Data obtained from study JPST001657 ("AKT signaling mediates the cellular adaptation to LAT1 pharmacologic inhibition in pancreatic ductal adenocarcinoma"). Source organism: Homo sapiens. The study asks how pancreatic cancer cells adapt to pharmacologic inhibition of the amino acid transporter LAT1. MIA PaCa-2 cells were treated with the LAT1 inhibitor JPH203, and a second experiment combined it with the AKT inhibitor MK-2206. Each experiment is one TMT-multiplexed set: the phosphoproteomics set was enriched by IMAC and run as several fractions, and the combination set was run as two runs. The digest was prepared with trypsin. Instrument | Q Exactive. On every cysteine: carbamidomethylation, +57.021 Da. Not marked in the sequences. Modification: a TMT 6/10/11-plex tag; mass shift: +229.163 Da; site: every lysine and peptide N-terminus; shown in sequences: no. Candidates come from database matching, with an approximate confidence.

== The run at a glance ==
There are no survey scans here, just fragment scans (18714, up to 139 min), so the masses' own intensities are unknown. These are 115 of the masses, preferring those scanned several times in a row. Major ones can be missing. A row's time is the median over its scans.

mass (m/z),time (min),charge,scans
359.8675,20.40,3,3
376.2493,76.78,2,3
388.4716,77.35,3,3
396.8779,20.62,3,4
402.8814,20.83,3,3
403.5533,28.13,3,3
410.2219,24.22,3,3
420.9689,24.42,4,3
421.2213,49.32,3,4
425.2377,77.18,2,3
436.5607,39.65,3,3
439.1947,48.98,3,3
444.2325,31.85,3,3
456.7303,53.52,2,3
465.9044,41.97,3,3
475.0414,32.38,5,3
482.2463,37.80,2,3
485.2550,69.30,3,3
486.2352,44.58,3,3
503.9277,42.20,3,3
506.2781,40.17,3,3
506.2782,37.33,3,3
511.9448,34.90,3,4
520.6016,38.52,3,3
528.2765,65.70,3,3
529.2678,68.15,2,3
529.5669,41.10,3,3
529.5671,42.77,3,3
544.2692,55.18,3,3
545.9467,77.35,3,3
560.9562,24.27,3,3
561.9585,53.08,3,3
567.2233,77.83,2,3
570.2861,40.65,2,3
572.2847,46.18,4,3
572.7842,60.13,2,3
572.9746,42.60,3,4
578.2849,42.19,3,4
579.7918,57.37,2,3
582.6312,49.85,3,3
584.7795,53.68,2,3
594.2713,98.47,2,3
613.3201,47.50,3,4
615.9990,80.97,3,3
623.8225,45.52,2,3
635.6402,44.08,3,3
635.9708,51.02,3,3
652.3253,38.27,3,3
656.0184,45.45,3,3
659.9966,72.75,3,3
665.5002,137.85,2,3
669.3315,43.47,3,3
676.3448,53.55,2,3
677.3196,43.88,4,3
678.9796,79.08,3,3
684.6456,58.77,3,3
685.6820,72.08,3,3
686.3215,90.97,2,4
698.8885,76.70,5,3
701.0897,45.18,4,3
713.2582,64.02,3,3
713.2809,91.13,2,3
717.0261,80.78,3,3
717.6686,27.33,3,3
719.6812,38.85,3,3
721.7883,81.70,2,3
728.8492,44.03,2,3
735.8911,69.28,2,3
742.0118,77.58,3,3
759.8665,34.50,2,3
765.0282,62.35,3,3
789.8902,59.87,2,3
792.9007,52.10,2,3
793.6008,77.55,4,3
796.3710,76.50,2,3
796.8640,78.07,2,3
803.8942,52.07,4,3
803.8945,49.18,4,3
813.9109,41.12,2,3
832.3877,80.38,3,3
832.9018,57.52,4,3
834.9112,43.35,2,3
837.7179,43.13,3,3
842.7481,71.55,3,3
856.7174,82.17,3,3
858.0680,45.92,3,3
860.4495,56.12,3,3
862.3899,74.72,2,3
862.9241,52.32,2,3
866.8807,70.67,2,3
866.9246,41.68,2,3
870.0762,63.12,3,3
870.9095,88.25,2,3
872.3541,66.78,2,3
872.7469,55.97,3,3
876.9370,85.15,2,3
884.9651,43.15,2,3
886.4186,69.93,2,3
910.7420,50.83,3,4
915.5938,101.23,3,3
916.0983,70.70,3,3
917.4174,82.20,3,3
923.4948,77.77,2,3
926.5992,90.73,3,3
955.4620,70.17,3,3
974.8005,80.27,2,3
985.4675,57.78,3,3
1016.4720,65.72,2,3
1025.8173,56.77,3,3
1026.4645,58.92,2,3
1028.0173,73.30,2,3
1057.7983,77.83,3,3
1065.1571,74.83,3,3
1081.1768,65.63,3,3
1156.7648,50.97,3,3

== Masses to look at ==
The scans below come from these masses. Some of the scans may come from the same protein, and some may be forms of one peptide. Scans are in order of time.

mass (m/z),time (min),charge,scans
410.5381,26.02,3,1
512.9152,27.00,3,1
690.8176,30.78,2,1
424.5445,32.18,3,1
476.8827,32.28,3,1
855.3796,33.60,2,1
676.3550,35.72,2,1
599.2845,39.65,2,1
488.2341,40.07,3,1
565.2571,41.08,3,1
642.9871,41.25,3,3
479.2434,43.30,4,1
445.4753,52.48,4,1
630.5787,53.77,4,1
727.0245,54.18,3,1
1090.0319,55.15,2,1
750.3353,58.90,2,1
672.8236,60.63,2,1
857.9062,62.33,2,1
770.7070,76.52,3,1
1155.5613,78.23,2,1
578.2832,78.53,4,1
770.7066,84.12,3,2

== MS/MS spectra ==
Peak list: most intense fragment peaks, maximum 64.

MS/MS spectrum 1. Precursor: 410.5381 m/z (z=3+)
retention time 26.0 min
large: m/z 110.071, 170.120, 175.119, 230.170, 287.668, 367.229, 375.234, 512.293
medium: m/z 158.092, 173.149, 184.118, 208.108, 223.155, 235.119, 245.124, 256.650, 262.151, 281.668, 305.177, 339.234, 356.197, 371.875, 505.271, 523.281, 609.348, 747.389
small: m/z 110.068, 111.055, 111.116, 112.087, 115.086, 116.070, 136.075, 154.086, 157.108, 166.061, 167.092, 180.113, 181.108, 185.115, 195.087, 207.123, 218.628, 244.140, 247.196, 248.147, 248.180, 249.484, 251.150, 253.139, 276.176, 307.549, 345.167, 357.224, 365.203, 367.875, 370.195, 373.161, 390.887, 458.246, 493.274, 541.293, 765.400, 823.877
Fragment matches:
mz,ion
175.12,y1
262.15,y2
375.23,y3
512.29,y4
256.65,y4(2+)
609.35,y5
305.18,y5(2+)
367.23,b1
184.12,b1(2+)
157.11,y1-18
158.09,y1-17
244.14,y2-18
245.12,y2-17
357.22,y3-18
765.40,y7-98
218.63,b2-98(2+)
523.28,b3-98
339.23,a1
207.12,PH-28 internal
223.16,HI-28 internal
235.12,PH internal
251.15,HI internal
110.07,imm(H)
112.09,imm(R-17)
230.17,cleaved tag
Plausible peptides:
1) HS[+79.9663]SPHISR [65%]
2) HSS[+79.9663]PHISR [35%]
From: Cyclin-T2 (CCNT2, O60583)

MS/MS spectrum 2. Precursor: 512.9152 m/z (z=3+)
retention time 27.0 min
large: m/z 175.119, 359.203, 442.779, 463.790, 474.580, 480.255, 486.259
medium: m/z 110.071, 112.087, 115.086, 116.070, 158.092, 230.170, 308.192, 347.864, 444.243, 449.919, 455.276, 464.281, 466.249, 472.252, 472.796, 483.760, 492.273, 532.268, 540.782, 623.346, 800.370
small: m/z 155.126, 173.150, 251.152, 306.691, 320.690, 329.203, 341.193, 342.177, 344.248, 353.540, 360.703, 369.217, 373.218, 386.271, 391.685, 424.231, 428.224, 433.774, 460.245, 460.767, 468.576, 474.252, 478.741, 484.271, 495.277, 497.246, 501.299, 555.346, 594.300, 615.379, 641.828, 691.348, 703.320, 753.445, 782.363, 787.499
Fragment matches:
mz,ion
175.12,y1
359.20,y3
386.27,b1
501.30,b2
251.15,b2(2+)
329.20,b3(2+)
158.09,y1-17
341.19,y3-18
342.18,y3-17
428.22,y4-98
782.36,y7-98
391.69,y7-98(2+)
484.27,b2-17
320.69,b3-17(2+)
369.22,b4-17(2+)
540.78,b7-98(2+)
480.26,parent-98(3+)
112.09,imm(R-17)
230.17,cleaved tag
Plausible peptides:
1) RDRPPCS[+79.9663]PSR [99%]
From: Polypyrimidine tract-binding protein 3 (PTBP3, O95758)

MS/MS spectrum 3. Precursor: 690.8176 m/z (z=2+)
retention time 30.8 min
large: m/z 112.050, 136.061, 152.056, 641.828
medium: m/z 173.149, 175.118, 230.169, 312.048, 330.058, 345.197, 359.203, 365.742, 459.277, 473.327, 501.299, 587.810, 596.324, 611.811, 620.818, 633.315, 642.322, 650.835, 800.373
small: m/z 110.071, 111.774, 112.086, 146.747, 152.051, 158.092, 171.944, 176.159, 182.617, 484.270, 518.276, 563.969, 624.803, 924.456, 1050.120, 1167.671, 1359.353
Relative to scan 2, this peptide measures about 156.10 Da lighter. The peaks in common include scan 2's y1 and y3. Moved by the same mass: scan 2's b2 to 345.20 (b1 here).
Fragment matches:
mz,ion
175.12,y1
359.20,y3
345.20,b1
501.30,b2
158.09,y1-17
484.27,b2-17
924.46,b6-98
641.83,parent-98(2+)
112.09,imm(R-17)
230.17,cleaved tag
Plausible peptides:
1) DRPPCS[+79.9663]PSR [95%]
From: Polypyrimidine tract-binding protein 3 (PTBP3, O95758)

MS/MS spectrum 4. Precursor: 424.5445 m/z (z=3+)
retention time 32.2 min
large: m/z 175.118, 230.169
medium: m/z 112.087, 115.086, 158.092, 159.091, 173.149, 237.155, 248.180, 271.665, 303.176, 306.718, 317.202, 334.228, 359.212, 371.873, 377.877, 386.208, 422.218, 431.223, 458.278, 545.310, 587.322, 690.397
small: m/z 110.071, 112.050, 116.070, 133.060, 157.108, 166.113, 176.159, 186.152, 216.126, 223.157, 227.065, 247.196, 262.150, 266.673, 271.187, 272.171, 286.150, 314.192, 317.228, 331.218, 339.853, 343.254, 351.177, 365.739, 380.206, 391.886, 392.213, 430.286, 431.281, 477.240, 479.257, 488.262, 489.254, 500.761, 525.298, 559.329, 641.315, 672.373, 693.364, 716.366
Fragment matches:
mz,ion
175.12,y1
331.22,y2
166.11,y2(2+)
317.20,b1
237.16,b2(2+)
157.11,y1-18
158.09,y1-17
314.19,y2-17
351.18,y5-98(2+)
271.67,b3-98(2+)
422.22,b5-98(2+)
391.89,parent-98(3+)
112.09,imm(R-17)
159.09,imm(W)
230.17,cleaved tag
Plausible peptides:
1) SRS[+79.9663]WDRR [65%]
From: Probable RNA-binding protein 23 (RBM23, Q86U06), if the peptide is right

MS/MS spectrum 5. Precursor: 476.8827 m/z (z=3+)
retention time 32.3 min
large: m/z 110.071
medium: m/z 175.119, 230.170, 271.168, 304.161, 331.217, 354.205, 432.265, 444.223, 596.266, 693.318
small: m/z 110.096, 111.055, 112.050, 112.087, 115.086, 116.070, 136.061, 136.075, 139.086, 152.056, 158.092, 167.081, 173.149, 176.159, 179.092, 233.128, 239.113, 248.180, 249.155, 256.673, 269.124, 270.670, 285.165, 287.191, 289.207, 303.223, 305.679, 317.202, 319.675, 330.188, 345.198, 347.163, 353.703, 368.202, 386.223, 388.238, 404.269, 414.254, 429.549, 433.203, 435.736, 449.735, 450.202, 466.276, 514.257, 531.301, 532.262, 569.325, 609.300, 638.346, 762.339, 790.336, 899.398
Fragment matches:
mz,ion
175.12,y1
304.16,y2
433.20,y3
596.27,y4
693.32,y5
347.16,y5(2+)
331.22,b1
432.27,b2
569.33,b3
285.17,b3(2+)
158.09,y1-17
762.34,y6-98
899.40,y7-98
450.20,y7-98(2+)
414.25,b2-18
638.35,b4-98
319.68,b4-98(2+)
368.20,b5-98(2+)
449.74,b6-98(2+)
514.26,b7-98(2+)
303.22,a1
404.27,a2
444.22,parent-98(3+)
239.11,TH internal
110.07,imm(H)
112.09,imm(R-17)
136.08,imm(Y)
230.17,cleaved tag
Plausible peptides:
1) TTHS[+79.9663]PYEER [99%]
From: Putative RNA-binding protein 15B (RBM15B, Q8NDT2)

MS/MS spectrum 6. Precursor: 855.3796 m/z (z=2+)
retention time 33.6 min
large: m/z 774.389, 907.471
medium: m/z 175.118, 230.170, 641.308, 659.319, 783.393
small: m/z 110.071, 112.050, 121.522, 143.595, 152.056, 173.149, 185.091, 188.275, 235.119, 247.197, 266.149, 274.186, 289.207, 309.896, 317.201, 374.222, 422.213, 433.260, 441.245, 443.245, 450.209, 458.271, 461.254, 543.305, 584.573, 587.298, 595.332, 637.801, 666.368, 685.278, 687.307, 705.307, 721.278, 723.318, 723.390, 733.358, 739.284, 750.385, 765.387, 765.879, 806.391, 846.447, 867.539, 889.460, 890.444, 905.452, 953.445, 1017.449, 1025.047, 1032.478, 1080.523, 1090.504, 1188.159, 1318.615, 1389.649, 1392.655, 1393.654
Fragment matches:
mz,ion
175.12,y1
274.19,y2
458.27,y4
595.33,y5
666.37,y6
723.39,y7
907.47,y9
317.20,b1
374.22,b2
441.25,y4-17
889.46,y9-18
890.44,y9-17
443.25,b3-98
705.31,b5-98
739.28,b5-64
1017.45,b9-98
289.21,a1
806.39,parent-98(2+)
185.09,PS internal
235.12,HP internal
450.21,PSGAH internal
110.07,imm(H)
230.17,cleaved tag
Plausible peptides:
1) SGS[+79.9663]M[+15.9949]DPSGAHPSVR [98%]
From: KH domain-containing, RNA-binding, signal transduction-associated protein 1 (KHDRBS1, Q07666)

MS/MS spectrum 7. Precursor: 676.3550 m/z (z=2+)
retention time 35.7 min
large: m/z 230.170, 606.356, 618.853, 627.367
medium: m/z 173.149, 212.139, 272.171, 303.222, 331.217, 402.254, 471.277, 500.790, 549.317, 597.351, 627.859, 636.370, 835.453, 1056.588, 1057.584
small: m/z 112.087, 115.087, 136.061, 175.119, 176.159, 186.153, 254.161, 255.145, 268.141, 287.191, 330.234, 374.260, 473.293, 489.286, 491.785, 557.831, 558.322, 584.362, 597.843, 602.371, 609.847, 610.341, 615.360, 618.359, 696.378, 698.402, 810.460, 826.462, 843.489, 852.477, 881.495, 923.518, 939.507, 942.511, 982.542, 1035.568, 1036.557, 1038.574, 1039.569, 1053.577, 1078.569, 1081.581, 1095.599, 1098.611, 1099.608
Fragment matches:
mz,ion
175.12,y1
272.17,y2
331.22,b1
402.25,b2
254.16,y2-18
255.15,y2-17
852.48,y7-98
923.52,y8-98
471.28,b3-98
584.36,b4-98
698.40,b5-98
826.46,b6-98
491.79,b7-98(2+)
303.22,a1
374.26,a2
627.37,parent-98(2+)
112.09,imm(R-17)
230.17,cleaved tag
Plausible peptides:
1) TAS[+79.9663]LNQRPR [99%]
From: Abl interactor 1 (ABI1, Q8IZP0)

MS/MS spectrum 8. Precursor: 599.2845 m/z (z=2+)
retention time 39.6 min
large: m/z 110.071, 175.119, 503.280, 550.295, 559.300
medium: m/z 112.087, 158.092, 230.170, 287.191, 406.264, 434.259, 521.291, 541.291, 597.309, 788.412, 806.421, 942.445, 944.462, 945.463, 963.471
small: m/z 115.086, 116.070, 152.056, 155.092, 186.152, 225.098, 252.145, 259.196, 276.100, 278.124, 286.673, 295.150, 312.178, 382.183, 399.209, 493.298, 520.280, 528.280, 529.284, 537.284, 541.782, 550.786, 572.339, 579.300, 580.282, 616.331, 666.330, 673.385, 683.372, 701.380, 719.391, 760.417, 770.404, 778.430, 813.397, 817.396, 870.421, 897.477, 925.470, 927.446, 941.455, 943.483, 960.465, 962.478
Fragment matches:
mz,ion
175.12,y1
312.18,y2
597.31,y5
287.19,b1
158.09,y1-17
295.15,y2-17
579.30,y5-18
580.28,y5-17
813.40,y7-98
503.28,b3-98
788.41,b6-98
925.47,b7-98
259.20,a1
550.30,parent-98(2+)
110.07,imm(H)
112.09,imm(R-17)
230.17,cleaved tag
Plausible peptides:
1) GS[+79.9663]FGEVHR [75%]
2) GFS[+79.9663]GEVHR [25%]
From: Mitogen-activated protein kinase kinase kinase 14 (MAP3K14, Q99558), if the peptide is right

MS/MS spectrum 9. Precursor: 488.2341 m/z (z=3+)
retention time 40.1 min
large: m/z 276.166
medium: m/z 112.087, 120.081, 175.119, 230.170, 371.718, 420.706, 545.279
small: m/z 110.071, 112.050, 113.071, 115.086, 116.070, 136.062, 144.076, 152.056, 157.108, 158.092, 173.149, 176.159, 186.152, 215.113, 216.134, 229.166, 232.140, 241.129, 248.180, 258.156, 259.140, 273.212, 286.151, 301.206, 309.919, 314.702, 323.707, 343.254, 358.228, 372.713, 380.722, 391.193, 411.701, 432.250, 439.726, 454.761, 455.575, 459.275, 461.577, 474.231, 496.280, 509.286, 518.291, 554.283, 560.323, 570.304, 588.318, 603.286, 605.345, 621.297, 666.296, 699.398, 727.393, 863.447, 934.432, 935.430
Fragment matches:
mz,ion
175.12,y1
276.17,y2
391.19,y3
301.21,b1
358.23,b2
588.32,b4
372.71,b5(2+)
157.11,y1-18
158.09,y1-17
258.16,y2-18
259.14,y2-17
474.23,y4-98
621.30,y5-98
439.73,y7-98(2+)
570.30,b4-18
727.39,b5-17
545.28,b8-98(2+)
273.21,a1
459.28,a3
560.32,a4
455.58,parent-98(3+)
112.09,imm(R-17)
120.08,imm(F)
230.17,cleaved tag
Plausible peptides:
1) AGETRFT[+79.9663]DTR [99%]
From: Elongation factor 2 (EEF2, P13639)

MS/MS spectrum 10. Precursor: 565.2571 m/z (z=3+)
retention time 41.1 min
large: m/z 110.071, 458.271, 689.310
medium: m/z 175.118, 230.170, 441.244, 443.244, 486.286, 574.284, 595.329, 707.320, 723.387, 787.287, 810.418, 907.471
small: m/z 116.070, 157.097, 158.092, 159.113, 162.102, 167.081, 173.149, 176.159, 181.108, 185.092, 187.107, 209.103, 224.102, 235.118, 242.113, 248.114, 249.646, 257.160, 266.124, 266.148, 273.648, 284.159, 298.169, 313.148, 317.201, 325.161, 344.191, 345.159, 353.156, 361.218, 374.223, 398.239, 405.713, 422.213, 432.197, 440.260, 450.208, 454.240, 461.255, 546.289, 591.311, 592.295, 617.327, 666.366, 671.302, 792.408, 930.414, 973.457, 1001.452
Against scan 6, this peptide measures about 16.00 Da lighter. Recurring here: scan 6's b1, b2, y1, y4, y5, y6, y7 and y9.
Fragment matches:
mz,ion
175.12,y1
361.22,y3
458.27,y4
595.33,y5
298.17,y5(2+)
666.37,y6
723.39,y7
810.42,y8
405.71,y8(2+)
907.47,y9
454.24,y9(2+)
317.20,b1
374.22,b2
787.29,b5
158.09,y1-17
257.16,y2-17
344.19,y3-17
440.26,y4-18
441.24,y4-17
792.41,y8-18
443.24,b3-98
574.28,b4-98
689.31,b5-98
930.41,b8-98
1001.45,b9-98
157.10,PS-28 internal
159.11,SV-28 internal
167.08,PS-18 internal
181.11,AH-28 internal
185.09,PS internal
187.11,SV internal
209.10,AH internal
224.10,PSG-18 internal
235.12,HP internal
242.11,PSG internal
266.12,GAH internal
266.15,PSV-18 internal
284.16,PSV internal
313.15,PSGA internal
353.16,SGAH internal
450.21,PSGAH internal
110.07,imm(H)
230.17,cleaved tag
Plausible peptides:
1) SGS[+79.9663]MDPSGAHPSVR [99%]
From: KH domain-containing, RNA-binding, signal transduction-associated protein 1 (KHDRBS1, Q07666)

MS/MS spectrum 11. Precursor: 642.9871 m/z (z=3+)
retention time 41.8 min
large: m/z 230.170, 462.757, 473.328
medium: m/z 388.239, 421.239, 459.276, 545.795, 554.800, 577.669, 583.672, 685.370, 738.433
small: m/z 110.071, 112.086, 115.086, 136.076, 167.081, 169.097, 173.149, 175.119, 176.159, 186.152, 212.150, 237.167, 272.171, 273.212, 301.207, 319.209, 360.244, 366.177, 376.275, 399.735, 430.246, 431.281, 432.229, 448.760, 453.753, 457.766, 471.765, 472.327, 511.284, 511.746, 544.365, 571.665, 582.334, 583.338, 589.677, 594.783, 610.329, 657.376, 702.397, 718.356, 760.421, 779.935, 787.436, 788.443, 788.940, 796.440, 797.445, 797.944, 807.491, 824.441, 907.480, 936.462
Fragment matches:
mz,ion
376.28,y1
473.33,y2
237.17,y2(2+)
544.37,y3
301.21,b1
388.24,b2
459.28,b3
685.37,b5
421.24,b6(2+)
511.75,b7(2+)
807.49,y6-98
824.44,b6-17
462.76,b7-98(2+)
511.28,b8-98(2+)
594.78,b9-98(2+)
273.21,a1
360.24,a2
431.28,a3
657.38,a5
610.33,parent-98(3+)
169.10,AP internal
112.09,imm(R-17)
230.17,cleaved tag
Plausible peptides:
1) ASAPERT[+79.9663]PS[+79.9663]PAPK [99%]
From: Putative methyltransferase NSUN5C (NSUN5P2, Q63ZY6) (or a close relative)

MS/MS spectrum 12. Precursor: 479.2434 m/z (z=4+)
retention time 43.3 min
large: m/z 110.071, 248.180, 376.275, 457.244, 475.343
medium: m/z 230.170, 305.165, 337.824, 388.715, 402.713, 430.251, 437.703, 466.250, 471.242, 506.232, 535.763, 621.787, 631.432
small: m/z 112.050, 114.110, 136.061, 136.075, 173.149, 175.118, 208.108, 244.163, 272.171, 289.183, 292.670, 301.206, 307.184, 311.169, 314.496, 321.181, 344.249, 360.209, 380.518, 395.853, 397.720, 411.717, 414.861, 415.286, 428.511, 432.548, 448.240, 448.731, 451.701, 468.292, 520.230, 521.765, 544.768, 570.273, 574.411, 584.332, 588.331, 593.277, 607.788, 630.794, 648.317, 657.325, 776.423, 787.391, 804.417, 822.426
Fragment matches:
mz,ion
376.28,y1
475.34,y2
574.41,y3
631.43,y4
451.70,b5(2+)
520.23,b6(2+)
428.51,b8(3+)
584.33,b3-98
292.67,b3-98(2+)
321.18,b4-98(2+)
804.42,b5-98
402.71,b5-98(2+)
471.24,b6-98(2+)
535.76,b7-98(2+)
593.28,b8-98(2+)
621.79,b9-98(2+)
110.07,imm(H)
136.08,imm(Y)
230.17,cleaved tag
Plausible peptides:
1) RES[+79.9663]GYHEN[+0.9840]GVVK [90%]
From: Translocating chain-associated membrane protein 2 (TRAM2, Q15035)

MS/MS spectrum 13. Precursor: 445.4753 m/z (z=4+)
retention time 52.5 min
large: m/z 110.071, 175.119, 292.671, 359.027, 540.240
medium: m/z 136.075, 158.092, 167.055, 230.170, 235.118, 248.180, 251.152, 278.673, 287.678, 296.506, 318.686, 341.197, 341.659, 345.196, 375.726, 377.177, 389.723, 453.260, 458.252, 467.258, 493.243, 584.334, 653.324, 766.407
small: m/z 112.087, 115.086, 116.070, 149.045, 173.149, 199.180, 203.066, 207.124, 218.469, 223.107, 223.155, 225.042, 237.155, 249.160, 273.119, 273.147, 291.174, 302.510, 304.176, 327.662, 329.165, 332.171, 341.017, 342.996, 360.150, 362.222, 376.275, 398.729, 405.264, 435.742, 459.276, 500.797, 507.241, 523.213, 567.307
Fragment matches:
mz,ion
175.12,y1
377.18,y3
540.24,y4
653.32,y5
766.41,y6
345.20,b1
251.15,b2(2+)
341.66,b3(2+)
507.24,b6(2+)
158.09,y1-17
273.12,y2-17
360.15,y3-17
523.21,y4-17
584.33,b3-98
292.67,b3-98(2+)
341.20,b4-98(2+)
389.72,b5-98(2+)
458.25,b6-98(2+)
203.07,SD internal
207.12,PH-28 internal
235.12,PH internal
332.17,PPH internal
110.07,imm(H)
112.09,imm(R-17)
136.08,imm(Y)
230.17,cleaved tag
Plausible peptides:
1) DRT[+79.9663]PPHLLYSDR [99%]
From: Putative RNA-binding protein 15B (RBM15B, Q8NDT2)

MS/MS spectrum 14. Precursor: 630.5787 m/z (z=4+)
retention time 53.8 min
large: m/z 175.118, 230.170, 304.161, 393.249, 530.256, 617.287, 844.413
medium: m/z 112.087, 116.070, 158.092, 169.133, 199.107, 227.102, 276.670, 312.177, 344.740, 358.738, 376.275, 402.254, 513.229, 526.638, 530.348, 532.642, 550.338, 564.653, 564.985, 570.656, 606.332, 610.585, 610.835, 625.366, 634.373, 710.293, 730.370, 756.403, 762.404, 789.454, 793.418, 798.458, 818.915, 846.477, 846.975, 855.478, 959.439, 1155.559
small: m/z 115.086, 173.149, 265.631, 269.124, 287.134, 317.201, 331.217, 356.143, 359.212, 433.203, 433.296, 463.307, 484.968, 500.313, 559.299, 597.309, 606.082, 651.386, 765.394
Fragment matches:
mz,ion
175.12,y1
304.16,y2
433.20,y3
530.26,y4
265.63,y4(2+)
617.29,y5
730.37,y6
844.41,y7
959.44,y8
1155.56,y10
818.92,y14(2+)
359.21,b1
358.74,b2(2+)
559.30,b10(3+)
597.31,b11(3+)
158.09,y1-17
287.13,y2-17
513.23,y4-17
393.25,b3-98(2+)
789.45,b10-98(2+)
846.48,b11-98(2+)
331.22,a1
855.48,a3
606.08,parent-98(4+)
199.11,EP-28 internal
227.10,EP internal
356.14,PEE internal
112.09,imm(R-17)
230.17,cleaved tag
606.33,parent-98(4+) isotope
846.98,b11-98(2+) isotope
Plausible peptides:
1) EKS[+79.9663]PVREPVDNLSPEER [99%]
From: Probable RNA-binding protein 23 (RBM23, Q86U06)

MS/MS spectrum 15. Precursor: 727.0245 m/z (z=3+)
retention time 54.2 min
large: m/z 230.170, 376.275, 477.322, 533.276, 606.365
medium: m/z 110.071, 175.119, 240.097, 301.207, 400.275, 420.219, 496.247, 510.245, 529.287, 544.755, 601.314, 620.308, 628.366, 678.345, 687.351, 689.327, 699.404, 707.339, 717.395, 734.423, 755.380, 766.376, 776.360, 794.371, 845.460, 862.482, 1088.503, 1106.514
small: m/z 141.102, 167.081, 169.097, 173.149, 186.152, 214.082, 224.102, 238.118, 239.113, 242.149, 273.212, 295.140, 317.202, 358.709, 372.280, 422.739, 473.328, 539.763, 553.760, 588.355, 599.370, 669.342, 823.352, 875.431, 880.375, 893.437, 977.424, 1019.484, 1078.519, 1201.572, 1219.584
Fragment matches:
mz,ion
376.28,y1
477.32,y2
606.37,y3
734.42,y4
862.48,y5
317.20,b1
533.28,b3
620.31,b4
707.34,b5
794.37,b6
893.44,b7
588.36,y3-18
717.40,y4-17
358.71,y4-18(2+)
845.46,y5-17
422.74,y5-18(2+)
689.33,b5-18
776.36,b6-18
875.43,b7-18
1019.48,b9-98
1106.51,b10-98
766.38,a6
242.15,LQ internal
230.17,cleaved tag
Plausible peptides:
1) STDSSSVS[+79.9663]GSLQQETK [90%]
2) STDSSSVSGS[+79.9663]LQQETK [5%]
From: Caspase activity and apoptosis inhibitor 1 (CAAP1, Q9H8G2)

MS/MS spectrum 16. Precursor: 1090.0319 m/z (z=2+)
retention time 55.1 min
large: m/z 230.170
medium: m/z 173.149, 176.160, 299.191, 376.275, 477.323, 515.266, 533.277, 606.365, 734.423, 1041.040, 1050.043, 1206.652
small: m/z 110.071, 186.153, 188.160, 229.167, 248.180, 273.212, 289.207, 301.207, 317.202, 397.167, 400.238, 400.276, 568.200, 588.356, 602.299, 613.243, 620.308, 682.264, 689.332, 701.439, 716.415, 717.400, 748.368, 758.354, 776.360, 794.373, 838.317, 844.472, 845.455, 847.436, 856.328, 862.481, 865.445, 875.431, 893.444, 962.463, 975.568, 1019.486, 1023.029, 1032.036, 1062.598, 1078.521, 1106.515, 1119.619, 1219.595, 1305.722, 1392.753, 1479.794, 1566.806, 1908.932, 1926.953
The same neutral mass as scan 15, in a different charge state. A modification may sit on another residue here, which would move the fragments between the two sites. The peaks in common include that scan's y1, y2, y3, y4 and y5.
Fragment matches:
mz,ion
376.28,y1
477.32,y2
606.37,y3
734.42,y4
862.48,y5
975.57,y6
1062.60,y7
1119.62,y8
1206.65,y9
1305.72,y10
1392.75,y11
1479.79,y12
1566.81,y13
397.17,b1
613.24,b3
588.36,y3-18
716.42,y4-18
717.40,y4-17
844.47,y5-18
845.46,y5-17
400.24,b2-98
515.27,b3-98
602.30,b4-98
682.26,b4-18
689.33,b5-98
776.36,b6-98
856.33,b6-18
875.43,b7-98
962.46,b8-98
1019.49,b9-98
1106.52,b10-98
1219.60,b11-98
1041.04,parent-98(2+)
230.17,cleaved tag
Plausible peptides:
1) S[+79.9663]TDSSSVSGSLQQETK [70%]
2) ST[+79.9663]DSSSVSGSLQQETK [25%]
From: Caspase activity and apoptosis inhibitor 1 (CAAP1, Q9H8G2)

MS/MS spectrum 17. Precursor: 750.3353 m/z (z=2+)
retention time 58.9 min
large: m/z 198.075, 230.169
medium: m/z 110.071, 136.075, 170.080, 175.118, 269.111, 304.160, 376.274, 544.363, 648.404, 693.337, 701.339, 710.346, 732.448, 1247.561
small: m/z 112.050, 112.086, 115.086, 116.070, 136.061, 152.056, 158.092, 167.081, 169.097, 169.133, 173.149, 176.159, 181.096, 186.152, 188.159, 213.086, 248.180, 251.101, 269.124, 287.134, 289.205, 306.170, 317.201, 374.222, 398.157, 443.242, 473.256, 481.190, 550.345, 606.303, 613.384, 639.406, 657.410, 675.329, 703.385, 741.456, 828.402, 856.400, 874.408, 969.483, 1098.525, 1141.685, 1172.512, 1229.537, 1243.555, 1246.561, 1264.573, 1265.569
Fragment matches:
mz,ion
175.12,y1
304.16,y2
317.20,b1
374.22,b2
158.09,y1-17
287.13,y2-17
443.24,b3-98
606.30,b4-98
693.34,b5-98
856.40,b6-98
969.48,b7-98
1098.53,b8-98
289.21,a1
701.34,parent-98(2+)
112.09,imm(R-17)
136.08,imm(Y)
230.17,cleaved tag
Plausible peptides:
1) SGS[+79.9663]YSYLEER [60%]
2) SGSYS[+79.9663]YLEER [35%]
From: Protein phosphatase 1 regulatory subunit 12A (PPP1R12A, O14974)

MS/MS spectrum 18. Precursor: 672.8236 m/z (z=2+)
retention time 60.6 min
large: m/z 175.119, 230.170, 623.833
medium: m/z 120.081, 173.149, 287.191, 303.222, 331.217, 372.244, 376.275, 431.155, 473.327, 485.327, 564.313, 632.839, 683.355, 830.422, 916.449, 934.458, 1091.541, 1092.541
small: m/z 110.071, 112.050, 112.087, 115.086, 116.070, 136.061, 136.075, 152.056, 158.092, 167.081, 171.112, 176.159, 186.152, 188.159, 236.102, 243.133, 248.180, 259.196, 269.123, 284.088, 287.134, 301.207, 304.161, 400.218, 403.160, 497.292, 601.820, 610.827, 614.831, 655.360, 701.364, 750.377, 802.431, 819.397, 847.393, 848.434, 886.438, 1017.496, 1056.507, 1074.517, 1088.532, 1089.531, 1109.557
Fragment matches:
mz,ion
175.12,y1
304.16,y2
564.31,y4
750.38,y6
331.22,b1
158.09,y1-17
287.13,y2-17
400.22,y3-17
819.40,y7-98
916.45,y8-98
497.29,b3-98
683.36,b5-98
830.42,b6-98
303.22,a1
623.83,parent-98(2+)
243.13,LE internal
112.09,imm(R-17)
120.08,imm(F)
230.17,cleaved tag
Plausible peptides:
1) TPS[+79.9663]GEFLER [98%]
From: FAS-associated factor 1 (FAF1, Q9UNN5)

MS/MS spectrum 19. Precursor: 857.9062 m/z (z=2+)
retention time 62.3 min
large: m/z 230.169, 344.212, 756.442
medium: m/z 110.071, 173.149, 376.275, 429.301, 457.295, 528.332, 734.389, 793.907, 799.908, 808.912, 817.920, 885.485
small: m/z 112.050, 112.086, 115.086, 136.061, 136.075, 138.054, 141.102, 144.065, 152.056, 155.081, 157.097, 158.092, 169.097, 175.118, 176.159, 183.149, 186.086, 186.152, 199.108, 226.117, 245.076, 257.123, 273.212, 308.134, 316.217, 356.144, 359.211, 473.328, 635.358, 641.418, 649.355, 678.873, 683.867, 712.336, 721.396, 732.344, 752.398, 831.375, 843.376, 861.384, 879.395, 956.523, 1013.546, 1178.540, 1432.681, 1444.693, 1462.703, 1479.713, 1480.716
Fragment matches:
mz,ion
344.21,b1
457.30,b2
528.33,b3
641.42,b4
756.44,b5
885.49,b6
956.52,b7
1013.55,b8
649.36,b10(2+)
732.34,y7-98
861.38,y8-98
683.87,b11-98(2+)
734.39,b12-98(2+)
316.22,a1
429.30,a2
808.91,parent-98(2+)
158.09,GQ-28 internal
186.09,GQ internal
245.08,DE internal
257.12,AGQ internal
112.09,imm(R-17)
230.17,cleaved tag
Plausible peptides:
1) NLALDEAGQRS[+79.9663]TM [80%]
2) NLALDEAGQRST[+79.9663]M [15%]
From: Plasma membrane ascorbate-dependent reductase CYBRD1 (CYBRD1, Q53TN4)

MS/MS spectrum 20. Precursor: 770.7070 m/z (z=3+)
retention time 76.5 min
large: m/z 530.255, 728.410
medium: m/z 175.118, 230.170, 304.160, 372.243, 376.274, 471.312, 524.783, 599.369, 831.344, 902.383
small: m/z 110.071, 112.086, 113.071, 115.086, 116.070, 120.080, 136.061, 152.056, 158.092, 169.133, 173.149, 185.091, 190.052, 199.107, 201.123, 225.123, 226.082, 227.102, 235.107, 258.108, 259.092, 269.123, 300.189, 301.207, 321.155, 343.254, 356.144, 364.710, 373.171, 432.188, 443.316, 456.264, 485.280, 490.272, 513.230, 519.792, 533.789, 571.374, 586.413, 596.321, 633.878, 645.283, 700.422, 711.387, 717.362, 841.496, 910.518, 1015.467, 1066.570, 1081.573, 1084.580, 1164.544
Fragment matches:
mz,ion
175.12,y1
304.16,y2
530.26,y4
645.28,y5
831.34,y7
902.38,y8
1015.47,y9
301.21,b1
372.24,b2
471.31,b3
599.37,b4
728.41,b5
841.50,b6
158.09,y1-17
513.23,y4-17
711.39,b5-17
910.52,b7-98
1084.58,b9-98
1164.54,b9-18
443.32,a3
571.37,a4
700.42,a5
199.11,PE-28 internal
201.12,SI internal
227.10,PE internal
258.11,QE internal
259.09,EE internal
356.14,PEE internal
112.09,imm(R-17)
230.17,cleaved tag
Plausible peptides:
1) AAVQELS[+79.9663]SSILAGEDPEER [60%]
2) AAVQELSS[+79.9663]SILAGEDPEER [20%]
3) AAVQELSSS[+79.9663]ILAGEDPEER [15%]
From: Presenilin-1 (PSEN1, P49768)

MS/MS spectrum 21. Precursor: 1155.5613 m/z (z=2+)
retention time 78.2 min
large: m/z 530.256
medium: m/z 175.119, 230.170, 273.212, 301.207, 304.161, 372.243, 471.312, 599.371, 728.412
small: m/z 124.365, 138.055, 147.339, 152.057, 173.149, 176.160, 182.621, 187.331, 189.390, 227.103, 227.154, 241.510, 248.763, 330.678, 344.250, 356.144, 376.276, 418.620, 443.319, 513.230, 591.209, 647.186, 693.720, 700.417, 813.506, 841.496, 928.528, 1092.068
Fragment matches:
mz,ion
175.12,y1
304.16,y2
530.26,y4
301.21,b1
372.24,b2
471.31,b3
599.37,b4
728.41,b5
841.50,b6
928.53,b7
513.23,y4-17
273.21,a1
344.25,a2
443.32,a3
700.42,a5
813.51,a6
227.10,PE internal
356.14,PEE internal
230.17,cleaved tag
Plausible peptides:
1) AAVQELSS[+79.9663]SILAGEDPEER [45%]
2) AAVQELSSS[+79.9663]ILAGEDPEER [45%]
From: Presenilin-1 (PSEN1, P49768)

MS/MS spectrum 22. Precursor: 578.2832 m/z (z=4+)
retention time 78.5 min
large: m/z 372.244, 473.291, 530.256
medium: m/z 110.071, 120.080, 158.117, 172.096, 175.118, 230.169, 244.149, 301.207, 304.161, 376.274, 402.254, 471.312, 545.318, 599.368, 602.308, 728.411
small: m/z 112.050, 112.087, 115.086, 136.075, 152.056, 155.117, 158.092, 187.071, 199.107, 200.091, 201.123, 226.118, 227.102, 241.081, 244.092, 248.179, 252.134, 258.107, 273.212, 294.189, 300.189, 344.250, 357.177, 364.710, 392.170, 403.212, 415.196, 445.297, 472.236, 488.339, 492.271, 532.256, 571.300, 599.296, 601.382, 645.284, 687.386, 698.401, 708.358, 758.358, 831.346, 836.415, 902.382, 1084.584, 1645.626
Fragment matches:
mz,ion
175.12,y1
304.16,y2
530.26,y4
645.28,y5
831.35,y7
902.38,y8
301.21,b1
372.24,b2
471.31,b3
599.37,b4
728.41,b5
158.09,y1-17
415.20,y3-18
1084.58,b9-98
273.21,a1
344.25,a2
187.07,GE internal
199.11,PE-28 internal
201.12,SI internal
227.10,PE internal
258.11,QE internal
357.18,VQE internal
112.09,imm(R-17)
230.17,cleaved tag
Plausible peptides:
1) AAVQELS[+79.9663]SSILAGEDPEER [35%]
2) AAVQELSS[+79.9663]SILAGEDPEER [30%]
3) AAVQELSSS[+79.9663]ILAGEDPEER [30%]
From: Presenilin-1 (PSEN1, P49768)

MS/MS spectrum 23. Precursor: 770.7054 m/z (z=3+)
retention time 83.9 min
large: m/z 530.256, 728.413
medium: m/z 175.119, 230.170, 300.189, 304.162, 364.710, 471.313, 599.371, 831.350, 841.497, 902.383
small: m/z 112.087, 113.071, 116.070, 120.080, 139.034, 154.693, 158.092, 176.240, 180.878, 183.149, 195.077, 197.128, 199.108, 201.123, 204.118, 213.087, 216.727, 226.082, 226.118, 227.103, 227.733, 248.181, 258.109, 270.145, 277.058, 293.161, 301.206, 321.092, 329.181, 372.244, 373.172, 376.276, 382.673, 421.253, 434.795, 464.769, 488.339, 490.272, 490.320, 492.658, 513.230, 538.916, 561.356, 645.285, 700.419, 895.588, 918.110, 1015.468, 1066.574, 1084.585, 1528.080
Fragment matches:
mz,ion
175.12,y1
304.16,y2
530.26,y4
645.29,y5
831.35,y7
902.38,y8
1015.47,y9
301.21,b1
372.24,b2
471.31,b3
599.37,b4
728.41,b5
841.50,b6
158.09,y1-17
513.23,y4-17
1084.59,b9-98
700.42,a5
199.11,PE-28 internal
201.12,LS internal
213.09,DP internal
227.10,PE internal
258.11,QE internal
112.09,imm(R-17)
230.17,cleaved tag
Plausible peptides:
1) AAVQELSS[+79.9663]SILAGEDPEER [50%]
2) AAVQELSSS[+79.9663]ILAGEDPEER [45%]
From: Presenilin-1 (PSEN1, P49768)

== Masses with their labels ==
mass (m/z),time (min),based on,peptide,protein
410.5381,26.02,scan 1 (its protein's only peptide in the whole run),HS[+79.9663]SPHISR (site uncertain),CCNT2 (rests on one peptide)
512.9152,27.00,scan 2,RDRPPCS[+79.9663]PSR,PTBP3
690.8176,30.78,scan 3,DRPPCS[+79.9663]PSR,PTBP3
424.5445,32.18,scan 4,SRS[+79.9663]WDRR (uncertain),"RBM23, if the peptide is right"
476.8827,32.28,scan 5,TTHS[+79.9663]PYEER,RBM15B
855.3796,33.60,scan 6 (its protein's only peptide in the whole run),SGS[+79.9663]M[+15.9949]DPSGAHPSVR,KHDRBS1 (rests on one peptide)
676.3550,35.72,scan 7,TAS[+79.9663]LNQRPR,ABI1
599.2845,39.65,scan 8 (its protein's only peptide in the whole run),GS[+79.9663]FGEVHR (uncertain),"MAP3K14, if the peptide is right (rests on one peptide)"
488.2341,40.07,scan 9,AGETRFT[+79.9663]DTR,EEF2
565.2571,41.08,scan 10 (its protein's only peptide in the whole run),SGS[+79.9663]MDPSGAHPSVR,KHDRBS1 (rests on one peptide)
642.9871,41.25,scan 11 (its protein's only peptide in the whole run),ASAPERT[+79.9663]PS[+79.9663]PAPK,NSUN5P2 (or a close relative) (rests on one peptide)
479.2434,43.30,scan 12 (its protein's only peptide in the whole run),RES[+79.9663]GYHEN[+0.9840]GVVK,TRAM2 (rests on one peptide)
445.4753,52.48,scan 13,DRT[+79.9663]PPHLLYSDR,RBM15B
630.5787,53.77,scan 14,EKS[+79.9663]PVREPVDNLSPEER,RBM23
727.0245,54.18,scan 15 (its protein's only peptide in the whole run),STDSSSVS[+79.9663]GSLQQETK (site uncertain),CAAP1 (rests on one peptide)
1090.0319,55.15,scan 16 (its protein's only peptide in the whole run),S[+79.9663]TDSSSVSGSLQQETK (site uncertain),CAAP1 (rests on one peptide)
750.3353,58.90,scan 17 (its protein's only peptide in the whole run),SGS[+79.9663]YSYLEER (site uncertain),PPP1R12A (rests on one peptide)
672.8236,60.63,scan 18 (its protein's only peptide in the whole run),TPS[+79.9663]GEFLER,FAF1 (rests on one peptide)
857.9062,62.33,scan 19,NLALDEAGQRS[+79.9663]TM (site uncertain),CYBRD1
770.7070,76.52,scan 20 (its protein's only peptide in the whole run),AAVQELS[+79.9663]SSILAGEDPEER (site uncertain),PSEN1 (rests on one peptide)
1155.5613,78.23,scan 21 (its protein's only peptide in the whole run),AAVQELSS[+79.9663]SILAGEDPEER (site uncertain),PSEN1 (rests on one peptide)
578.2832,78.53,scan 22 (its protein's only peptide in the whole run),AAVQELS[+79.9663]SSILAGEDPEER (site uncertain),PSEN1 (rests on one peptide)
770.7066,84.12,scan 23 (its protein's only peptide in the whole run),AAVQELSS[+79.9663]SILAGEDPEER (site uncertain),PSEN1 (rests on one peptide)

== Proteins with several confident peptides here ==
- Scans 2 and 3: 2 peptides of Polypyrimidine tract-binding protein 3 (PTBP3, O95758). These scans cover residues 50-59 of its 552 residues.
- Scans 5 and 13: 2 peptides of Putative RNA-binding protein 15B (RBM15B, Q8NDT2). These scans cover residues 530-541 and 606-614 of its 890 residues.